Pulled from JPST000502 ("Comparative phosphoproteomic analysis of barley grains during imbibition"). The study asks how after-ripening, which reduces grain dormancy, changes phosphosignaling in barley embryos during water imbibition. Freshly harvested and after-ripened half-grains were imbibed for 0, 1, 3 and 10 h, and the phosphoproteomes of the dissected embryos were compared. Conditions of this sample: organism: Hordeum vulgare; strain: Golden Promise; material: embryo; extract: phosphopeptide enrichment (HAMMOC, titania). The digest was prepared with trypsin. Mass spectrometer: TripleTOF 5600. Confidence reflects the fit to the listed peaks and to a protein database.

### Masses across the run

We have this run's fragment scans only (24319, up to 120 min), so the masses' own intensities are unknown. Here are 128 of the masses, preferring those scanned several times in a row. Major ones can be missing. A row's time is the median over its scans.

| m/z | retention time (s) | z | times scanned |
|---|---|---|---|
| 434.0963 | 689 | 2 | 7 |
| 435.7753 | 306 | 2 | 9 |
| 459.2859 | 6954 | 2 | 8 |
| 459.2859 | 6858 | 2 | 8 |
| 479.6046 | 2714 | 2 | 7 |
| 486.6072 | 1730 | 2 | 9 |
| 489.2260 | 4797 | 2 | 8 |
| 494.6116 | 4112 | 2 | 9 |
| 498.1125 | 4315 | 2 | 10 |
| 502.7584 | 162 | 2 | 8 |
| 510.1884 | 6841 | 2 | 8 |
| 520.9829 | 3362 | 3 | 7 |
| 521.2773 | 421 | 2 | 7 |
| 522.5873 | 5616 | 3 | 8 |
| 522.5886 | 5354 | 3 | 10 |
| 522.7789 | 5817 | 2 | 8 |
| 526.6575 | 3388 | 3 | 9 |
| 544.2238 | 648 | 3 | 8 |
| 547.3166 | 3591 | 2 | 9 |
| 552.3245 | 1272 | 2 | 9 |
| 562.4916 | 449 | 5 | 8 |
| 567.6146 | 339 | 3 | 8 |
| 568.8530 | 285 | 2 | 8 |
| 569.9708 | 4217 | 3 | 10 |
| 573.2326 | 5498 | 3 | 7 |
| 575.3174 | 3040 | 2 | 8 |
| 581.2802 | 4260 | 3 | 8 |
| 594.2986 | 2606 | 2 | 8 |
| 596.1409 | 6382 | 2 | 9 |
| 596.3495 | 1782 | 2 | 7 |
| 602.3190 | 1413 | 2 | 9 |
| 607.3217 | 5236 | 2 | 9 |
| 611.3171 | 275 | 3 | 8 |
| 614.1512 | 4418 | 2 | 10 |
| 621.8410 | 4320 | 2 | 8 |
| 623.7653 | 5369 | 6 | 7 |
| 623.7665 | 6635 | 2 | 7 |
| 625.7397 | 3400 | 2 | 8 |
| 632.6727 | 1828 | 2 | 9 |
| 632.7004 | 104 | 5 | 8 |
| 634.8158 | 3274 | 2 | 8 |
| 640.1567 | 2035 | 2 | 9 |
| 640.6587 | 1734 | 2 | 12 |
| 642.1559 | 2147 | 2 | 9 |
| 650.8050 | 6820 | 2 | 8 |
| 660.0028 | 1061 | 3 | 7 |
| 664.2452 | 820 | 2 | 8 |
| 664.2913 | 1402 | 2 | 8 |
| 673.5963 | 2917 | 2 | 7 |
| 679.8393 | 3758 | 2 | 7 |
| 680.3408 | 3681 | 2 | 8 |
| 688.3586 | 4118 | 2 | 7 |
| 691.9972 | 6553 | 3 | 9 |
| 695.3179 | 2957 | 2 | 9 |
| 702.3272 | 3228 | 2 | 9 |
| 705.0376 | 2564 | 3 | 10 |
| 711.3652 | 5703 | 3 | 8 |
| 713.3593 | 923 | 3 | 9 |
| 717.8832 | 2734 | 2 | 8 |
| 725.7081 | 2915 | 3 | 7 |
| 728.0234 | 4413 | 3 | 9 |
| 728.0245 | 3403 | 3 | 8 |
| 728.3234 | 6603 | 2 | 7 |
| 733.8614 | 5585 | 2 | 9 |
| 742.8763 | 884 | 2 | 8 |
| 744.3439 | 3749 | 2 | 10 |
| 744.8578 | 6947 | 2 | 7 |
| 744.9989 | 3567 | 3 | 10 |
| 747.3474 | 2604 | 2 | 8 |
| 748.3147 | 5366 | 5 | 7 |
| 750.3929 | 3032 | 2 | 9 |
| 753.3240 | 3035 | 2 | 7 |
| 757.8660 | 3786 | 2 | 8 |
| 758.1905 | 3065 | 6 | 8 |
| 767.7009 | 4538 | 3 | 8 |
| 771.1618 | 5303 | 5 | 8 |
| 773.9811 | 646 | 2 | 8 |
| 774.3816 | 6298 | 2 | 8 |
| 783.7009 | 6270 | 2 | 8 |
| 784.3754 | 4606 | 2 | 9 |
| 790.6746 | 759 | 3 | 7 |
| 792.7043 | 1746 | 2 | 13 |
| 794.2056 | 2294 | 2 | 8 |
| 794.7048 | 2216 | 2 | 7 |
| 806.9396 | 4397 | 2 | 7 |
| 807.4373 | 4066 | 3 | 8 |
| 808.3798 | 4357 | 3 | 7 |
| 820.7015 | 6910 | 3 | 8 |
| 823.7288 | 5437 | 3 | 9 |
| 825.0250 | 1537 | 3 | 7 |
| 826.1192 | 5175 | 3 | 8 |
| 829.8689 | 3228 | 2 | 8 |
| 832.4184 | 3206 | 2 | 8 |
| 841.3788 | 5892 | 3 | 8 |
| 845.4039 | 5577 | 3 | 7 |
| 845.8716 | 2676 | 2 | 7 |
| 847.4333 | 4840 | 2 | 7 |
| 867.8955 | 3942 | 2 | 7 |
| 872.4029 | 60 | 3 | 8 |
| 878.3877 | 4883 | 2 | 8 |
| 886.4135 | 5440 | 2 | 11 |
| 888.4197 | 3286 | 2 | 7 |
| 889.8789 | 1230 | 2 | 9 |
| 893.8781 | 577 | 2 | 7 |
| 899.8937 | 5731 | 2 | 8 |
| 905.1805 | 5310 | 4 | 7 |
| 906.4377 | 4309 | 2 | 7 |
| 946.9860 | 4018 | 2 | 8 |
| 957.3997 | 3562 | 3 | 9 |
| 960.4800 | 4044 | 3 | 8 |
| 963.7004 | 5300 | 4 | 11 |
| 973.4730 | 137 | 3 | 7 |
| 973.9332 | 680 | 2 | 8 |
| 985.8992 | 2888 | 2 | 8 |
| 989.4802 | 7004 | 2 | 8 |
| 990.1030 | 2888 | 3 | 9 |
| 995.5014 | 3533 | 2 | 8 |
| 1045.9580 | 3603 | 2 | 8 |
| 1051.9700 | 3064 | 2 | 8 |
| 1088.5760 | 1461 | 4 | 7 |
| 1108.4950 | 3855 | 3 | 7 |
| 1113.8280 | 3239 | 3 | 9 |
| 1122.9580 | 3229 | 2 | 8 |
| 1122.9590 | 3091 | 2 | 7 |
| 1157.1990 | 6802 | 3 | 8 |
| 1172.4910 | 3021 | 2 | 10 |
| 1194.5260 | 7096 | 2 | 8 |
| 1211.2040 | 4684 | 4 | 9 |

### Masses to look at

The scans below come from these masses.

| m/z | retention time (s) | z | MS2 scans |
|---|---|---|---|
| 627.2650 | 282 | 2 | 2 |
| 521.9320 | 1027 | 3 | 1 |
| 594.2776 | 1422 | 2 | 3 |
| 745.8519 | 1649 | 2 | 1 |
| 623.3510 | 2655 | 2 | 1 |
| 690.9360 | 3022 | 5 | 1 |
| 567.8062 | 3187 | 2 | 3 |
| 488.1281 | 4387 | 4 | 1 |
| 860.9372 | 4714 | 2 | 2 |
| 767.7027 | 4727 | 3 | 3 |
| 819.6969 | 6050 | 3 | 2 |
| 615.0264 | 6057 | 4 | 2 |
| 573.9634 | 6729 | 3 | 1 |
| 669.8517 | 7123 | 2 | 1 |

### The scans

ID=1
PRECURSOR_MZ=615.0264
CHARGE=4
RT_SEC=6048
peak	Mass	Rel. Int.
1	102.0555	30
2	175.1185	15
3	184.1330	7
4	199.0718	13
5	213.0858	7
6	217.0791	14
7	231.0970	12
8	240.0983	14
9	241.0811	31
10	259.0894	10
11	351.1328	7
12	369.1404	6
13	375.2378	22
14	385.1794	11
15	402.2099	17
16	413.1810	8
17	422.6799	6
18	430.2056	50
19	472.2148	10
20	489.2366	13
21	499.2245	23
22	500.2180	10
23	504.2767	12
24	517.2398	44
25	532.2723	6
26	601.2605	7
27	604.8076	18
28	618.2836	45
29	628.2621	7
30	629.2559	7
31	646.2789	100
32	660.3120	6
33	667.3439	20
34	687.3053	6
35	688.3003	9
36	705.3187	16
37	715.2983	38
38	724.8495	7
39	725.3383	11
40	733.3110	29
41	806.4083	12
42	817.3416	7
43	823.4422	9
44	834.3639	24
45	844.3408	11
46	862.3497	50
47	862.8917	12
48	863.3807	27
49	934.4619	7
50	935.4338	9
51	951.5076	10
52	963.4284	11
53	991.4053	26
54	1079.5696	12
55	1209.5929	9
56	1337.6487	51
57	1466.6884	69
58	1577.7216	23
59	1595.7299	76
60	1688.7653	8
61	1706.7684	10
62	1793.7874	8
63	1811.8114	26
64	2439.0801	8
Annotation: 646.2789 (b6) | 1595.7299 (y12) | 1466.6884 (y11) | 1337.6487 (y10) | 862.3497 (b8) | 430.2056 (b4) | 618.2836 (a6) | 517.2398 (b5) | 715.2983 (b7-H2O) | 102.0555 (immonium E) | 733.3110 (b7) | 1811.8114 (y14) | 991.4053 (b9) | 834.3639 (a8) | 499.2245 (b5-H2O) | 1577.7216 (y12-H2O) | 375.2378 (y3) | 667.3439 (y5) | 604.8076 (y9²⁺) | 402.2099 (a4) | 705.3187 (a7) | 175.1185 (y1) | 806.4083 (y6-NH3) | 862.8917 (y13²⁺) | 231.0970 (int ET) | 1079.5696 (y8) | 504.2767 (y4) | 725.3383 (y11-NH3²⁺) | 844.3408 (b8-H2O) | 1706.7684 (y13-H2O) | 500.2180 (b5-NH3) | 951.5076 (y7) | 823.4422 (y6) | 1793.7874 (y14-H2O) | 413.1810 (b4-NH3) | 628.2621 (b6-H2O) | 629.2559 (b6-NH3) | 934.4619 (y7-NH3) | 724.8495 (y11-H2O²⁺) | 213.0858 (int ET-H2O) | 660.3120 (y10-H2O²⁺) | 422.6799 (b8-H2O²⁺)
First choice: RGSESESEEEEEQQRYETVR
Assignment confidence: high

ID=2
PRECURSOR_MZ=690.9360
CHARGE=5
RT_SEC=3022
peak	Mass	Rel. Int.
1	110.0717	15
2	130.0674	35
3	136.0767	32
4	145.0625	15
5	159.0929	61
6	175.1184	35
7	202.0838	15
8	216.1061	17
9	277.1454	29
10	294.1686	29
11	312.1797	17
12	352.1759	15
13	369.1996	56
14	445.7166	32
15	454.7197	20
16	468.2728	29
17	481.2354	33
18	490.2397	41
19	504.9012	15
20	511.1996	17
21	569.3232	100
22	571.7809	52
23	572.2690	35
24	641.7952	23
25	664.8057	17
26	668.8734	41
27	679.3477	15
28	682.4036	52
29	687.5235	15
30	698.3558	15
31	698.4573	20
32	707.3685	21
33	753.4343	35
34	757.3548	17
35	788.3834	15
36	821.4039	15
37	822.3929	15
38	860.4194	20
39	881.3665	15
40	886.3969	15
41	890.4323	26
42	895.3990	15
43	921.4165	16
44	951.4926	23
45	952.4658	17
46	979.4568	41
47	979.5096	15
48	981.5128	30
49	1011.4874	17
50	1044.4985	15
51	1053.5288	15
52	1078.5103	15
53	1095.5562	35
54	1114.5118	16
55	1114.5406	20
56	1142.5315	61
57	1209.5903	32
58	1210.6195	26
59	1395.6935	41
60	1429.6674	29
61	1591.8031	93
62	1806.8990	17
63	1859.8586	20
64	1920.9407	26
Annotation: 569.3232 (y5) | 1591.8031 (y14) | 1142.5315 (b11) | 159.0929 (immonium W) | 369.1996 (y3) | 571.7809 (b11²⁺) | 682.4036 (y6) | 979.4568 (b10) | 490.2397 (b10²⁺) | 1395.6935 (y12) | 753.4343 (y7) | 175.1184 (y1) | 1095.5562 (y10) | 481.2354 (b10-H2O²⁺) | 445.7166 (b9-H2O²⁺) | 136.0767 (immonium Y) | 1209.5903 (y11) | 981.5128 (y9) | 468.2728 (y4) | 277.1454 (b2-NH3) | 294.1686 (b2) | 1429.6674 (b13) | 890.4323 (b9-H2O) | 1920.9407 (y18) | 707.3685 (b7) | 454.7197 (b9²⁺) | 1859.8586 (b18) | 1114.5406 (a11) | 312.1797 (y2) | 664.8057 (b12²⁺) | 757.3548 (b14-NH3²⁺) | 952.4658 (y18-NH3²⁺) | 1011.4874 (y19²⁺) | 1806.8990 (y17) | 921.4165 (b18-H2O²⁺) | 687.5235 (precursor-NH3⁵⁺) | 110.0717 (immonium H) | 145.0625 (int SG) | 202.0838 (int NS) | 352.1759 (y3-NH3) | 698.3558 (y12²⁺) | 821.4039 (b8) | 886.3969 (b17-NH3²⁺) | 1053.5288 (y20-NH3²⁺)
First choice: HRPTSGANSAYWTTNSGAPVWNNNNALTVGHR
Assignment confidence: high

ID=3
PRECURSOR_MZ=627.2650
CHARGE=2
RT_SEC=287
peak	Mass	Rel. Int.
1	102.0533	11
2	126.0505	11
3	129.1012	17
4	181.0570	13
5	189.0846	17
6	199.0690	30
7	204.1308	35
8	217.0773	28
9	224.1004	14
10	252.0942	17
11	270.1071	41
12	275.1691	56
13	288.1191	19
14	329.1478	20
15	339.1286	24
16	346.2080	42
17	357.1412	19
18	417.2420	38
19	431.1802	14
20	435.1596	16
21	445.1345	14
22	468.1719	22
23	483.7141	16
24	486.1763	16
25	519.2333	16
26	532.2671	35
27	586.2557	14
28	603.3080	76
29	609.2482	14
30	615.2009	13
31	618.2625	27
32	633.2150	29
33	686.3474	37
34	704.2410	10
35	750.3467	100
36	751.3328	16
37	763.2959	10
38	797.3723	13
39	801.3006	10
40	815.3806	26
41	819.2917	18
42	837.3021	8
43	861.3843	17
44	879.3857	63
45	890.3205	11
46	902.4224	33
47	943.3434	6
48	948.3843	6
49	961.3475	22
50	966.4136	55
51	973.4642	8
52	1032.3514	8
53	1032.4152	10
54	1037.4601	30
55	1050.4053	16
Annotation: 750.3467 (y8) | 603.3080 (y7) | 879.3857 (y9) | 275.1691 (y3) | 966.4136 (y10) | 346.2080 (y4) | 270.1071 (b3-H2O) | 417.2420 (y5) | 686.3474 (y8-CH4SO) | 532.2671 (y6) | 204.1308 (y2) | 902.4224 (y10-CH4SO) | 199.0690 (b2-H2O) | 1037.4601 (y11) | 633.2150 (b6-H2O) | 618.2625 (precursor-H2O²⁺) | 961.3475 (b10-H2O) | 329.1478 (int ADAA) | 357.1412 (b4-H2O) | 288.1191 (b3) | 819.2917 (b8-H2O) | 129.1012 (y1-H2O) | 189.0846 (a2) | 861.3843 (y9-H2O) | 483.7141 (y10²⁺) | 486.1763 (b5-H2O) | 519.2333 (y11²⁺) | 1050.4053 (b11) | 102.0533 (a1) | 890.3205 (b9-H2O) | 837.3021 (b8)
First choice: ESASEM(ox)ADAAAGK
Assignment confidence: fairly high

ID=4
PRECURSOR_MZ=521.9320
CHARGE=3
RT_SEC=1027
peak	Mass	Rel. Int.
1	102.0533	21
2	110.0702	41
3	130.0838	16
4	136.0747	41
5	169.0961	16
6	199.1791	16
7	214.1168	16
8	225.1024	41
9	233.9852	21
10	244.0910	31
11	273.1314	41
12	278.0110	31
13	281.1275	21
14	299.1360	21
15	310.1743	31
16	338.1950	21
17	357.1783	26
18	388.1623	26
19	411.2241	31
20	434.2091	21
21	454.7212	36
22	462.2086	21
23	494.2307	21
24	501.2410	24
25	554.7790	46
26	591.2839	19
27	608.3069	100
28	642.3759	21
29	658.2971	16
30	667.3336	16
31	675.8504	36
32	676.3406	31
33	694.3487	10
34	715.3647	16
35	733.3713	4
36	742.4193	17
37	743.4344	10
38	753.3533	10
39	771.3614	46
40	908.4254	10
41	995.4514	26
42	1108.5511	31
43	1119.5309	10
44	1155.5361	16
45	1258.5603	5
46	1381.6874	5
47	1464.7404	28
Annotation: 608.3069 (y5) | 554.7790 (y9²⁺) | 771.3614 (y6) | 110.0702 (immonium H) | 136.0747 (immonium Y) | 675.8504 (y11²⁺) | 454.7212 (y7²⁺) | 1108.5511 (y9) | 310.1743 (y2) | 1464.7404 (y12) | 357.1783 (int NEI) | 388.1623 (int SHY) | 995.4514 (y8) | 299.1360 (int PSN) | 281.1275 (int PSN-H2O) | 494.2307 (y4-NH3) | 591.2839 (y5-NH3) | 130.0838 (y1-NH3) | 214.1168 (b2) | 667.3336 (y11-NH3²⁺) | 753.3533 (y6-H2O) | 908.4254 (y7)
First choice: VNEILSHYPSNYK
Assignment confidence: high

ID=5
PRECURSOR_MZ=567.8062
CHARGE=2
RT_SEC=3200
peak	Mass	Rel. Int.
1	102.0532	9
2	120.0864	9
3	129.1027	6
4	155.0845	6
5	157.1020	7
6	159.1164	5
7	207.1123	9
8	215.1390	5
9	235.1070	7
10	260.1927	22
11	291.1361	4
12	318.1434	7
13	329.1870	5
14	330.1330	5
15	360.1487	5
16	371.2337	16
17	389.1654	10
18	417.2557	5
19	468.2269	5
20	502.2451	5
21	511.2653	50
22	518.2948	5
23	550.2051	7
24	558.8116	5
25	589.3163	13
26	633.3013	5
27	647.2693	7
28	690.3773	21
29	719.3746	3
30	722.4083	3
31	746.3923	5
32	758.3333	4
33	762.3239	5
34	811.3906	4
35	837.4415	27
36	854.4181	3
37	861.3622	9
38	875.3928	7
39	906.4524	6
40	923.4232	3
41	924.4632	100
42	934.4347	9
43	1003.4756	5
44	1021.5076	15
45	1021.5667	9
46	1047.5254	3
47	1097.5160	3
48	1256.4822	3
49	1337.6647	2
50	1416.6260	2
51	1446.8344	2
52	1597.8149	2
Annotation: 924.4632 (y8) | 511.2653 (y9²⁺) | 837.4415 (y7) | 260.1927 (y2) | 690.3773 (y6) | 371.2337 (y3-H2O) | 1021.5076 (y9) | 589.3163 (y5) | 102.0532 (immonium E) | 207.1123 (int SF-CO) | 235.1070 (int SF) | 129.1027 (y1-H2O) | 906.4524 (y8-H2O) | 558.8116 (precursor-H2O²⁺)
First choice: LPSFTAEELK
Assignment confidence: high

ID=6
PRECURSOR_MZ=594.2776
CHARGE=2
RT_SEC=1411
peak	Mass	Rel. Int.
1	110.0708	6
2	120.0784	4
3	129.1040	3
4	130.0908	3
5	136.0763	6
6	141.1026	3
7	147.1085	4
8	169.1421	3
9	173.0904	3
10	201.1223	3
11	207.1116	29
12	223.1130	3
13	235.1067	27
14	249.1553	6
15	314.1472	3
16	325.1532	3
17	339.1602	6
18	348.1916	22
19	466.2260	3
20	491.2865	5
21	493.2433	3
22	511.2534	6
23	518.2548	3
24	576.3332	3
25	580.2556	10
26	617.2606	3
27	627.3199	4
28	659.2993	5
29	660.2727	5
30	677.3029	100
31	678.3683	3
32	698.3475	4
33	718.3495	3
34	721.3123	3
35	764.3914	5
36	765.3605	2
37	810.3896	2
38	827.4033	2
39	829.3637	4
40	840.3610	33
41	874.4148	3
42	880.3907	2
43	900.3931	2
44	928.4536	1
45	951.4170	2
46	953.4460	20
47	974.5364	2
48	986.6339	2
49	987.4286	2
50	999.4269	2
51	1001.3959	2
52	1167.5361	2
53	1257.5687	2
Annotation: 677.3029 (y6) | 840.3610 (y7) | 207.1116 (a2) | 235.1067 (b2) | 348.1916 (b3) | 953.4460 (y8) | 580.2556 (y5) | 136.0763 (immonium Y) | 511.2534 (b4) | 339.1602 (y6²⁺) | 659.2993 (y6-H2O) | 660.2727 (y6-NH3) | 120.0784 (immonium F) | 493.2433 (b4-H2O)
First choice: SFLYPSC(cam)TGR
Assignment confidence: medium

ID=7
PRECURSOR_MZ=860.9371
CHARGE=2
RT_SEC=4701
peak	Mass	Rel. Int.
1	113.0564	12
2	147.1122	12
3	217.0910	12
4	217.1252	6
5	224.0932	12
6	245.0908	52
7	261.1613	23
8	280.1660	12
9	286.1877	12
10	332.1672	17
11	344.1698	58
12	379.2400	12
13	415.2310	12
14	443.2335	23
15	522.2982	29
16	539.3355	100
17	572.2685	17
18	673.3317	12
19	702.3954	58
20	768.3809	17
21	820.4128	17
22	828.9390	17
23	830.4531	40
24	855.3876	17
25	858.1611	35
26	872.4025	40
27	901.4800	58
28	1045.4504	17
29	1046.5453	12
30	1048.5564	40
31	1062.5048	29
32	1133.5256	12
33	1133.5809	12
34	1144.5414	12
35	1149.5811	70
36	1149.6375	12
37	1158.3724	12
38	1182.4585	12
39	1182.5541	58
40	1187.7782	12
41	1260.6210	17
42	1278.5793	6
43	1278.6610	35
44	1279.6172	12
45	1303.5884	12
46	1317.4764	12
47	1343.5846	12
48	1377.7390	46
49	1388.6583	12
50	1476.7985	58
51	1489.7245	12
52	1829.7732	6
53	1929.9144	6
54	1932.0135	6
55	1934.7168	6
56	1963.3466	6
Annotation: 539.3355 (y5) | 1476.7985 (y13) | 702.3954 (y6) | 901.4800 (y8) | 344.1698 (b3) | 1182.5541 (b10) | 245.0908 (b2) | 1377.7390 (y12) | 830.4531 (y7) | 1048.5564 (y9) | 1278.6610 (y11) | 522.2982 (y5-NH3) | 443.2335 (b4) | 572.2685 (b5) | 828.9390 (precursor-CH4SO²⁺) | 1260.6210 (y11-H2O) | 280.1660 (b3-CH4SO) | 673.3317 (b6) | 1279.6172 (b11) | 1489.7245 (b13)
First choice: PM(ox)VVETFAQYPPLGR
Assignment confidence: fairly high

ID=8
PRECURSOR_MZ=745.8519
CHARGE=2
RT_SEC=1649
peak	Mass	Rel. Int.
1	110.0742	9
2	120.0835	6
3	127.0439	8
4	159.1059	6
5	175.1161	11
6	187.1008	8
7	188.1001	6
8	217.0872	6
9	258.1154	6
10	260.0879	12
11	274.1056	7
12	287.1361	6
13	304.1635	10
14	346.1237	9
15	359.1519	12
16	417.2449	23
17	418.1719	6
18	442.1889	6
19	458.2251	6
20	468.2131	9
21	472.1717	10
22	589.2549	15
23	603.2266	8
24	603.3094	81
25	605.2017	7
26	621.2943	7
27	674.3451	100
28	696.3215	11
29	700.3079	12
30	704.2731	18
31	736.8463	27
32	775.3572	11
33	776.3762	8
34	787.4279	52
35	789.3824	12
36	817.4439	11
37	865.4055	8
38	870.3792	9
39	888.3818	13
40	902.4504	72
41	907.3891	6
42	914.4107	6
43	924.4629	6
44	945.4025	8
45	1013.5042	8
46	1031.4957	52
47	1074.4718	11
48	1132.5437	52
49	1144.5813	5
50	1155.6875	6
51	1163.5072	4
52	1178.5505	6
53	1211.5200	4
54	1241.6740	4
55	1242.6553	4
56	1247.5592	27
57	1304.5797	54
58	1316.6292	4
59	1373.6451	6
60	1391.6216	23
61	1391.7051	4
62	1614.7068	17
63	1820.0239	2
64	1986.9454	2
Annotation: 674.3451 (y6) | 603.3094 (y5) | 902.4504 (y8) | 1304.5797 (y12) | 1031.4957 (y9) | 787.4279 (y7) | 1132.5437 (y10) | 736.8463 (precursor-H2O²⁺) | 1247.5592 (y11) | 1391.6216 (y13) | 417.2449 (y3) | 704.2731 (b7) | 589.2549 (b6) | 888.3818 (b9) | 359.1519 (b4) | 260.0879 (int SGD) | 175.1161 (y1) | 696.3215 (y13²⁺) | 1074.4718 (b11) | 304.1635 (y2) | 870.3792 (b9-H2O) | 346.1237 (int DTE) | 1013.5042 (y9-H2O) | 945.4025 (b10) | 442.1889 (b5-H2O) | 287.1361 (y2-NH3) | 1373.6451 (y13-H2O)
First choice: VSGDTEDLAGEIER
Assignment confidence: high

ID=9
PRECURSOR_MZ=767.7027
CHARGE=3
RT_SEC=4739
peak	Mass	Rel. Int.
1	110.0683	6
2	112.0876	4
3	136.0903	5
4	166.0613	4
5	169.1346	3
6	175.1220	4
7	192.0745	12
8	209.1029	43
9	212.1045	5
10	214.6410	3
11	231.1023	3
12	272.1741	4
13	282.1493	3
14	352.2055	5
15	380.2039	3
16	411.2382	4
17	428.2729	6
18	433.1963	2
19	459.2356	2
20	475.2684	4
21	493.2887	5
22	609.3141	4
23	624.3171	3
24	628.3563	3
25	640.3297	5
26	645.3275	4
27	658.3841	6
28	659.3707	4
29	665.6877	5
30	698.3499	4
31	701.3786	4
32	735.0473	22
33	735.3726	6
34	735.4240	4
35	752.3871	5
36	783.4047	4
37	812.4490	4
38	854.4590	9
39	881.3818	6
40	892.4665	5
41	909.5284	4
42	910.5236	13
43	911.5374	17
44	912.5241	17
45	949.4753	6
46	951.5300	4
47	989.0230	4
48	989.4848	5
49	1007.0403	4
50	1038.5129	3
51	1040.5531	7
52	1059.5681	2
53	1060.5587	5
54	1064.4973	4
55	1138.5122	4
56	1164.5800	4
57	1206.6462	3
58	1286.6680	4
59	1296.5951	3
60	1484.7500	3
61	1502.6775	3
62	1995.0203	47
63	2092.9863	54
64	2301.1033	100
Annotation: 2301.1033 (precursor) | 2092.9863 (y19) | 1995.0203 (y19-H3PO4) | 209.1029 (b2) | 735.0473 (precursor-H3PO4³⁺) | 854.4590 (y8-H3PO4) | 1040.5531 (y9-H3PO4) | 881.3818 (y7) | 428.2729 (y3) | 949.4753 (y18-H3PO4²⁺) | 212.1045 (int PGG) | 752.3871 (b15-H2O²⁺) | 892.4665 (y16-H3PO4²⁺) | 989.4848 (y18-H2O²⁺) | 645.3275 (int PALSEF) | 175.1220 (y1) | 701.3786 (b8) | 1138.5122 (y9) | 1064.4973 (b11) | 112.0876 (immonium R-NH3) | 411.2382 (y3-NH3) | 1286.6680 (y11-H3PO4) | 214.6410 (y3²⁺) | 459.2356 (b10²⁺)
First choice: AHPGGPALSEFVWATGNT(ph)PRR
Assignment confidence: medium
Could also be: AHPGGPALSEFVWAT(ph)GNTPRR [very low]
The doubt is over which residue is modified.

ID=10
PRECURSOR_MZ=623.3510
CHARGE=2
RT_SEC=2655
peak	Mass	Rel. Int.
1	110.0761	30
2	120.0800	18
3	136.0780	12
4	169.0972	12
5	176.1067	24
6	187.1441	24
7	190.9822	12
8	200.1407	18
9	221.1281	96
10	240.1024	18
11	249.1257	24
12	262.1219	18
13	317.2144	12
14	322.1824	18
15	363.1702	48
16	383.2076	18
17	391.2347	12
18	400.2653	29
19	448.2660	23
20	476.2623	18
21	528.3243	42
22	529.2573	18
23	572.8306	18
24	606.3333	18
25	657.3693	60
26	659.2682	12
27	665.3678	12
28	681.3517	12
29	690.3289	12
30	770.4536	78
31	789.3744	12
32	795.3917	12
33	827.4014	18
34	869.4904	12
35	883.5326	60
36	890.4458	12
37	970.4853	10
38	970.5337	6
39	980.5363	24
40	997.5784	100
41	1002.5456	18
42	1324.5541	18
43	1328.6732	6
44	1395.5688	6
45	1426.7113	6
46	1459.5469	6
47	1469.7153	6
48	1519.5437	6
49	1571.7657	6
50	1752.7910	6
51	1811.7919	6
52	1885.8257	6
Annotation: 997.5784 (y8) | 221.1281 (a2) | 770.4536 (y6) | 657.3693 (y5) | 883.5326 (y7) | 363.1702 (b3) | 528.3243 (y4) | 400.2653 (y3) | 249.1257 (b2) | 980.5363 (y8-NH3) | 120.0800 (immonium F) | 572.8306 (y9²⁺) | 1002.5456 (b8)
First choice: TFNLLEQRPK
Assignment confidence: high

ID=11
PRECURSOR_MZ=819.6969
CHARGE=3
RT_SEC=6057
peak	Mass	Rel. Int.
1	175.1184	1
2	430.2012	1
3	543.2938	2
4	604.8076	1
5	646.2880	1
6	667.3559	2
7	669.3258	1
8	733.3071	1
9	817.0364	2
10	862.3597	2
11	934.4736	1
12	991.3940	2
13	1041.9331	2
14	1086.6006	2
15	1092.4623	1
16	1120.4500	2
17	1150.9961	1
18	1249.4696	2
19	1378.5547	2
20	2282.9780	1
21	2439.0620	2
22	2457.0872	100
Same neutral mass as scan 1, in a different charge state and at about the same time. Shared peaks include that scan's b4, b6, b7, b8, b9, y1 and y9²⁺.
Annotation: 2457.0872 (precursor) | 991.3940 (b9) | 862.3597 (b8) | 1120.4500 (b10) | 1249.4696 (b11) | 1041.9331 (b17²⁺) | 669.3258 (y10²⁺) | 430.2012 (b4) | 175.1184 (y1) | 934.4736 (y7-NH3) | 604.8076 (y9²⁺) | 1150.9961 (y19²⁺) | 1092.4623 (b18²⁺) | 646.2880 (b6) | 733.3071 (b7) | 2282.9780 (b19)
First choice: RGSESESEEEEEQQRYETVR
Assignment confidence: high

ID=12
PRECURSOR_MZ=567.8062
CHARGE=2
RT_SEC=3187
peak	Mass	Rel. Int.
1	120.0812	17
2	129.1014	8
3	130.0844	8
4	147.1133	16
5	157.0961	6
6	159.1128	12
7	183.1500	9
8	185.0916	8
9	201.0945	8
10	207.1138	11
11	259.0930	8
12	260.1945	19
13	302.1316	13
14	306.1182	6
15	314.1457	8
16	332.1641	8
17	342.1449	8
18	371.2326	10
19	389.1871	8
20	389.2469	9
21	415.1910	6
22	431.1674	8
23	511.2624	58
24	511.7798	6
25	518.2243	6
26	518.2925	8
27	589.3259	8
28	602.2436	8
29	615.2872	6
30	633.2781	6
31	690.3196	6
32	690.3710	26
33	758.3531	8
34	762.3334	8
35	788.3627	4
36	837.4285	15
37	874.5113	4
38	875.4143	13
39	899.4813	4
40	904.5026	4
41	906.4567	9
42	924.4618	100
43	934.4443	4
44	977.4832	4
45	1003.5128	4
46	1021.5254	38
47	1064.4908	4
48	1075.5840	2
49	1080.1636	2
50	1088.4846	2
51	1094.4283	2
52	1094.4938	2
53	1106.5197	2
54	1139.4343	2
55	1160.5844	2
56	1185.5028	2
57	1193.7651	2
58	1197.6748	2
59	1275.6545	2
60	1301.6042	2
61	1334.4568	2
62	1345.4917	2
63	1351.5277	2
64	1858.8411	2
Same precursor as scan 5 and at about the same time. Shared peaks include scan 5's y2, y5, y6, y7, y8, y9 and y9²⁺.
Annotation: 924.4618 (y8) | 511.2624 (y9²⁺) | 1021.5254 (y9) | 690.3710 (y6) | 260.1945 (y2) | 120.0812 (immonium F) | 147.1133 (y1) | 837.4285 (y7) | 875.4143 (b8) | 371.2326 (y3-H2O) | 183.1500 (a2) | 389.2469 (y3) | 906.4567 (y8-H2O) | 130.0844 (y1-NH3) | 589.3259 (y5) | 129.1014 (y1-H2O) | 185.0916 (int PS) | 259.0930 (int EE) | 157.0961 (int PS-CO) | 1003.5128 (y9-H2O)
First choice: LPSFTAEELK
Assignment confidence: high

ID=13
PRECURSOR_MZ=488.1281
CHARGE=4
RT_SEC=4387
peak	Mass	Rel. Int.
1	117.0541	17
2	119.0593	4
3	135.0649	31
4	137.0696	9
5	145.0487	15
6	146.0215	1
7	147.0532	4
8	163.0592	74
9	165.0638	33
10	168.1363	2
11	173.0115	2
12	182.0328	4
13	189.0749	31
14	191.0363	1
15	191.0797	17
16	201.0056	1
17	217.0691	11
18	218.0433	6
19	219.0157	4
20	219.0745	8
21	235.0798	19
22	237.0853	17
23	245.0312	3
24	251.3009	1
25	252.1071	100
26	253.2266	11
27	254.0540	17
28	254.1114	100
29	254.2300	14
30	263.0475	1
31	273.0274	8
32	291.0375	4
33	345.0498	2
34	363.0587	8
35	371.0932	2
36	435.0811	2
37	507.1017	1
Annotation: nothing assigned
First choice: unknown

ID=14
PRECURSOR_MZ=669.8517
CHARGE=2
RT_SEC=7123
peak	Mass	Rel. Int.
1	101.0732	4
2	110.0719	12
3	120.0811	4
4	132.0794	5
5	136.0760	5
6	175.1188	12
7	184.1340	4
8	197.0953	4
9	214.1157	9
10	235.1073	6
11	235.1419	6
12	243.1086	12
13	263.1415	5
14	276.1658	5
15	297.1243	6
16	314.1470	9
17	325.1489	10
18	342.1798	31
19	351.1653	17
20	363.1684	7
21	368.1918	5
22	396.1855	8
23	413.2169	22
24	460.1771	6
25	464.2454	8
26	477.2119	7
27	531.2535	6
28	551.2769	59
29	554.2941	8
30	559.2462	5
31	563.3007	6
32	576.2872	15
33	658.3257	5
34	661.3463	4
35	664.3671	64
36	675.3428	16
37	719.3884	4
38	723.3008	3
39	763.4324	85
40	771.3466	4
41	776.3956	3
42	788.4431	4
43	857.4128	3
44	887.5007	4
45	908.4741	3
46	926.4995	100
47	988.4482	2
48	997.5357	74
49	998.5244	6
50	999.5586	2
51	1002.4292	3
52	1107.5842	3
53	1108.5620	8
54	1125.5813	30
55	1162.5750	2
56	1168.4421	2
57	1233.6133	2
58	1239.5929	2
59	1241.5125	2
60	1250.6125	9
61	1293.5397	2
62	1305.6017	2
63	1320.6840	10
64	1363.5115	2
Annotation: 926.4995 (y8) | 763.4324 (y7) | 997.5357 (y9) | 664.3671 (y6) | 551.2769 (y5) | 342.1798 (b3) | 1125.5813 (y10) | 413.2169 (b4) | 675.3428 (b6) | 576.2872 (b5) | 175.1188 (y1) | 243.1086 (int NQ) | 325.1489 (b3-NH3) | 214.1157 (b2) | 314.1470 (int NQA) | 464.2454 (y4) | 396.1855 (b4-NH3) | 1108.5620 (y10-NH3) | 554.2941 (y10-H2O²⁺) | 363.1684 (int QAY) | 477.2119 (int NQAY) | 235.1073 (int AY) | 563.3007 (y10²⁺) | 658.3257 (b6-NH3) | 263.1415 (int YV) | 559.2462 (b5-NH3) | 136.0760 (immonium Y) | 276.1658 (y2) | 661.3463 (precursor-NH3²⁺) | 788.4431 (b7) | 197.0953 (b2-NH3) | 908.4741 (y8-H2O) | 1107.5842 (y10-H2O)
First choice: VNQAYVISTSTR
Assignment confidence: high

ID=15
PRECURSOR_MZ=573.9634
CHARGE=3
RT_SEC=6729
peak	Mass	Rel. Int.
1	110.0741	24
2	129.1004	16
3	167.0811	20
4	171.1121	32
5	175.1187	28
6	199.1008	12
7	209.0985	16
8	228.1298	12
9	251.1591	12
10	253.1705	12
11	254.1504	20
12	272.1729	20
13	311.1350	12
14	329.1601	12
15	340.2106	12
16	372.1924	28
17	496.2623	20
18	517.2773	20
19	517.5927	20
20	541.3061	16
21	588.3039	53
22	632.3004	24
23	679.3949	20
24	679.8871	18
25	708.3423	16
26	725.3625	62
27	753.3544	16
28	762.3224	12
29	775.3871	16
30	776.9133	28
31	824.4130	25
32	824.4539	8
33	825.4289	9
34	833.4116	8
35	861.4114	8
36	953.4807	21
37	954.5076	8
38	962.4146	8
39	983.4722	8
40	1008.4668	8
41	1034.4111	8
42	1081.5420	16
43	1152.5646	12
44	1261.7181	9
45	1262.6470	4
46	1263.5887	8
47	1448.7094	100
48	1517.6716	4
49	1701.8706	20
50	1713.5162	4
Annotation: 1448.7094 (y13) | 725.3625 (y6) | 588.3039 (y5) | 171.1121 (b2) | 110.0741 (immonium H) | 632.3004 (y11-NH3²⁺) | 953.4807 (y8) | 254.1504 (b3-H2O) | 517.2773 (y4) | 775.3871 (y14²⁺) | 708.3423 (y6-NH3) | 1081.5420 (y9) | 1152.5646 (y10) | 1263.5887 (y11-NH3) | 1262.6470 (y11-H2O)
First choice: VATPAQAQEVHANLRD
Assignment confidence: high

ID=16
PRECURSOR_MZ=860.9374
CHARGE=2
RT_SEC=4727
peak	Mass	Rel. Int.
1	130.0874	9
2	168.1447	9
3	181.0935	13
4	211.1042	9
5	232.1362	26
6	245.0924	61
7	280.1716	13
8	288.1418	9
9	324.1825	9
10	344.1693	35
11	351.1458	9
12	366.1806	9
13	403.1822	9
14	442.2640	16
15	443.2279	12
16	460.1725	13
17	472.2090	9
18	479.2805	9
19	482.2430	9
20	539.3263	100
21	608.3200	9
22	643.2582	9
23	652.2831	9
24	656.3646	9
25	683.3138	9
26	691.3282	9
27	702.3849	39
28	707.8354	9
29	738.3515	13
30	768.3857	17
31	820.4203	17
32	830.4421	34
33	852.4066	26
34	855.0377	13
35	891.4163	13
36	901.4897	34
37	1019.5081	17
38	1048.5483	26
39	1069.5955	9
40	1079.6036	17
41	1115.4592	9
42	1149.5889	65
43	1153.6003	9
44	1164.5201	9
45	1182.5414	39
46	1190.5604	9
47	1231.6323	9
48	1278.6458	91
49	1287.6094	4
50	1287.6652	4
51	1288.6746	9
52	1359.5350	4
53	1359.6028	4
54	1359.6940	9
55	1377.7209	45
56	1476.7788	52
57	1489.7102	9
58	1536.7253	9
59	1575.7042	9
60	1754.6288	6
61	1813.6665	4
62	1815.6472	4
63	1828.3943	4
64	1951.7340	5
The same precursor as scan 7 and at about the same time. The peaks in common include that scan's y5, y6, y7, y8, y9, y11, y12 and y13.
Annotation: 539.3263 (y5) | 1278.6458 (y11) | 1149.5889 (y10) | 245.0924 (b2) | 1476.7788 (y13) | 1377.7209 (y12) | 702.3849 (y6) | 1182.5414 (b10) | 344.1693 (b3) | 901.4897 (y8) | 830.4421 (y7) | 1048.5483 (y9) | 232.1362 (y2) | 852.4066 (precursor-NH3²⁺) | 181.0935 (b2-CH4SO) | 891.4163 (b8) | 443.2279 (b4) | 1164.5201 (b10-H2O) | 1359.6940 (y12-H2O) | 1489.7102 (b13) | 1359.6028 (b12-NH3)
First choice: PM(ox)VVETFAQYPPLGR
Assignment confidence: fairly high

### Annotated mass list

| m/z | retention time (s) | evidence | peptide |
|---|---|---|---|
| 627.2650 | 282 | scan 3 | ESASEM(ox)ADAAAGK |
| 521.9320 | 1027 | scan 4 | VNEILSHYPSNYK |
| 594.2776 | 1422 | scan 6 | SFLYPSC(cam)TGR (uncertain) |
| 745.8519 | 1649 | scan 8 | VSGDTEDLAGEIER |
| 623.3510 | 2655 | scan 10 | TFNLLEQRPK |
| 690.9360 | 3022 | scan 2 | HRPTSGANSAYWTTNSGAPVWNNNNALTVGHR |
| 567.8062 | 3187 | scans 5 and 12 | LPSFTAEELK |
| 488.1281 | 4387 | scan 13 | unlabelled |
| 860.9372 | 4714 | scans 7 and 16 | PM(ox)VVETFAQYPPLGR |
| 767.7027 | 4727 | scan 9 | AHPGGPALSEFVWATGNT(ph)PRR (site uncertain) |
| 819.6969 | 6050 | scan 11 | RGSESESEEEEEQQRYETVR |
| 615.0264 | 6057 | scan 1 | RGSESESEEEEEQQRYETVR |
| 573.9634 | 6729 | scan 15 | VATPAQAQEVHANLRD |
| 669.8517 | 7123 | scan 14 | VNQAYVISTSTR |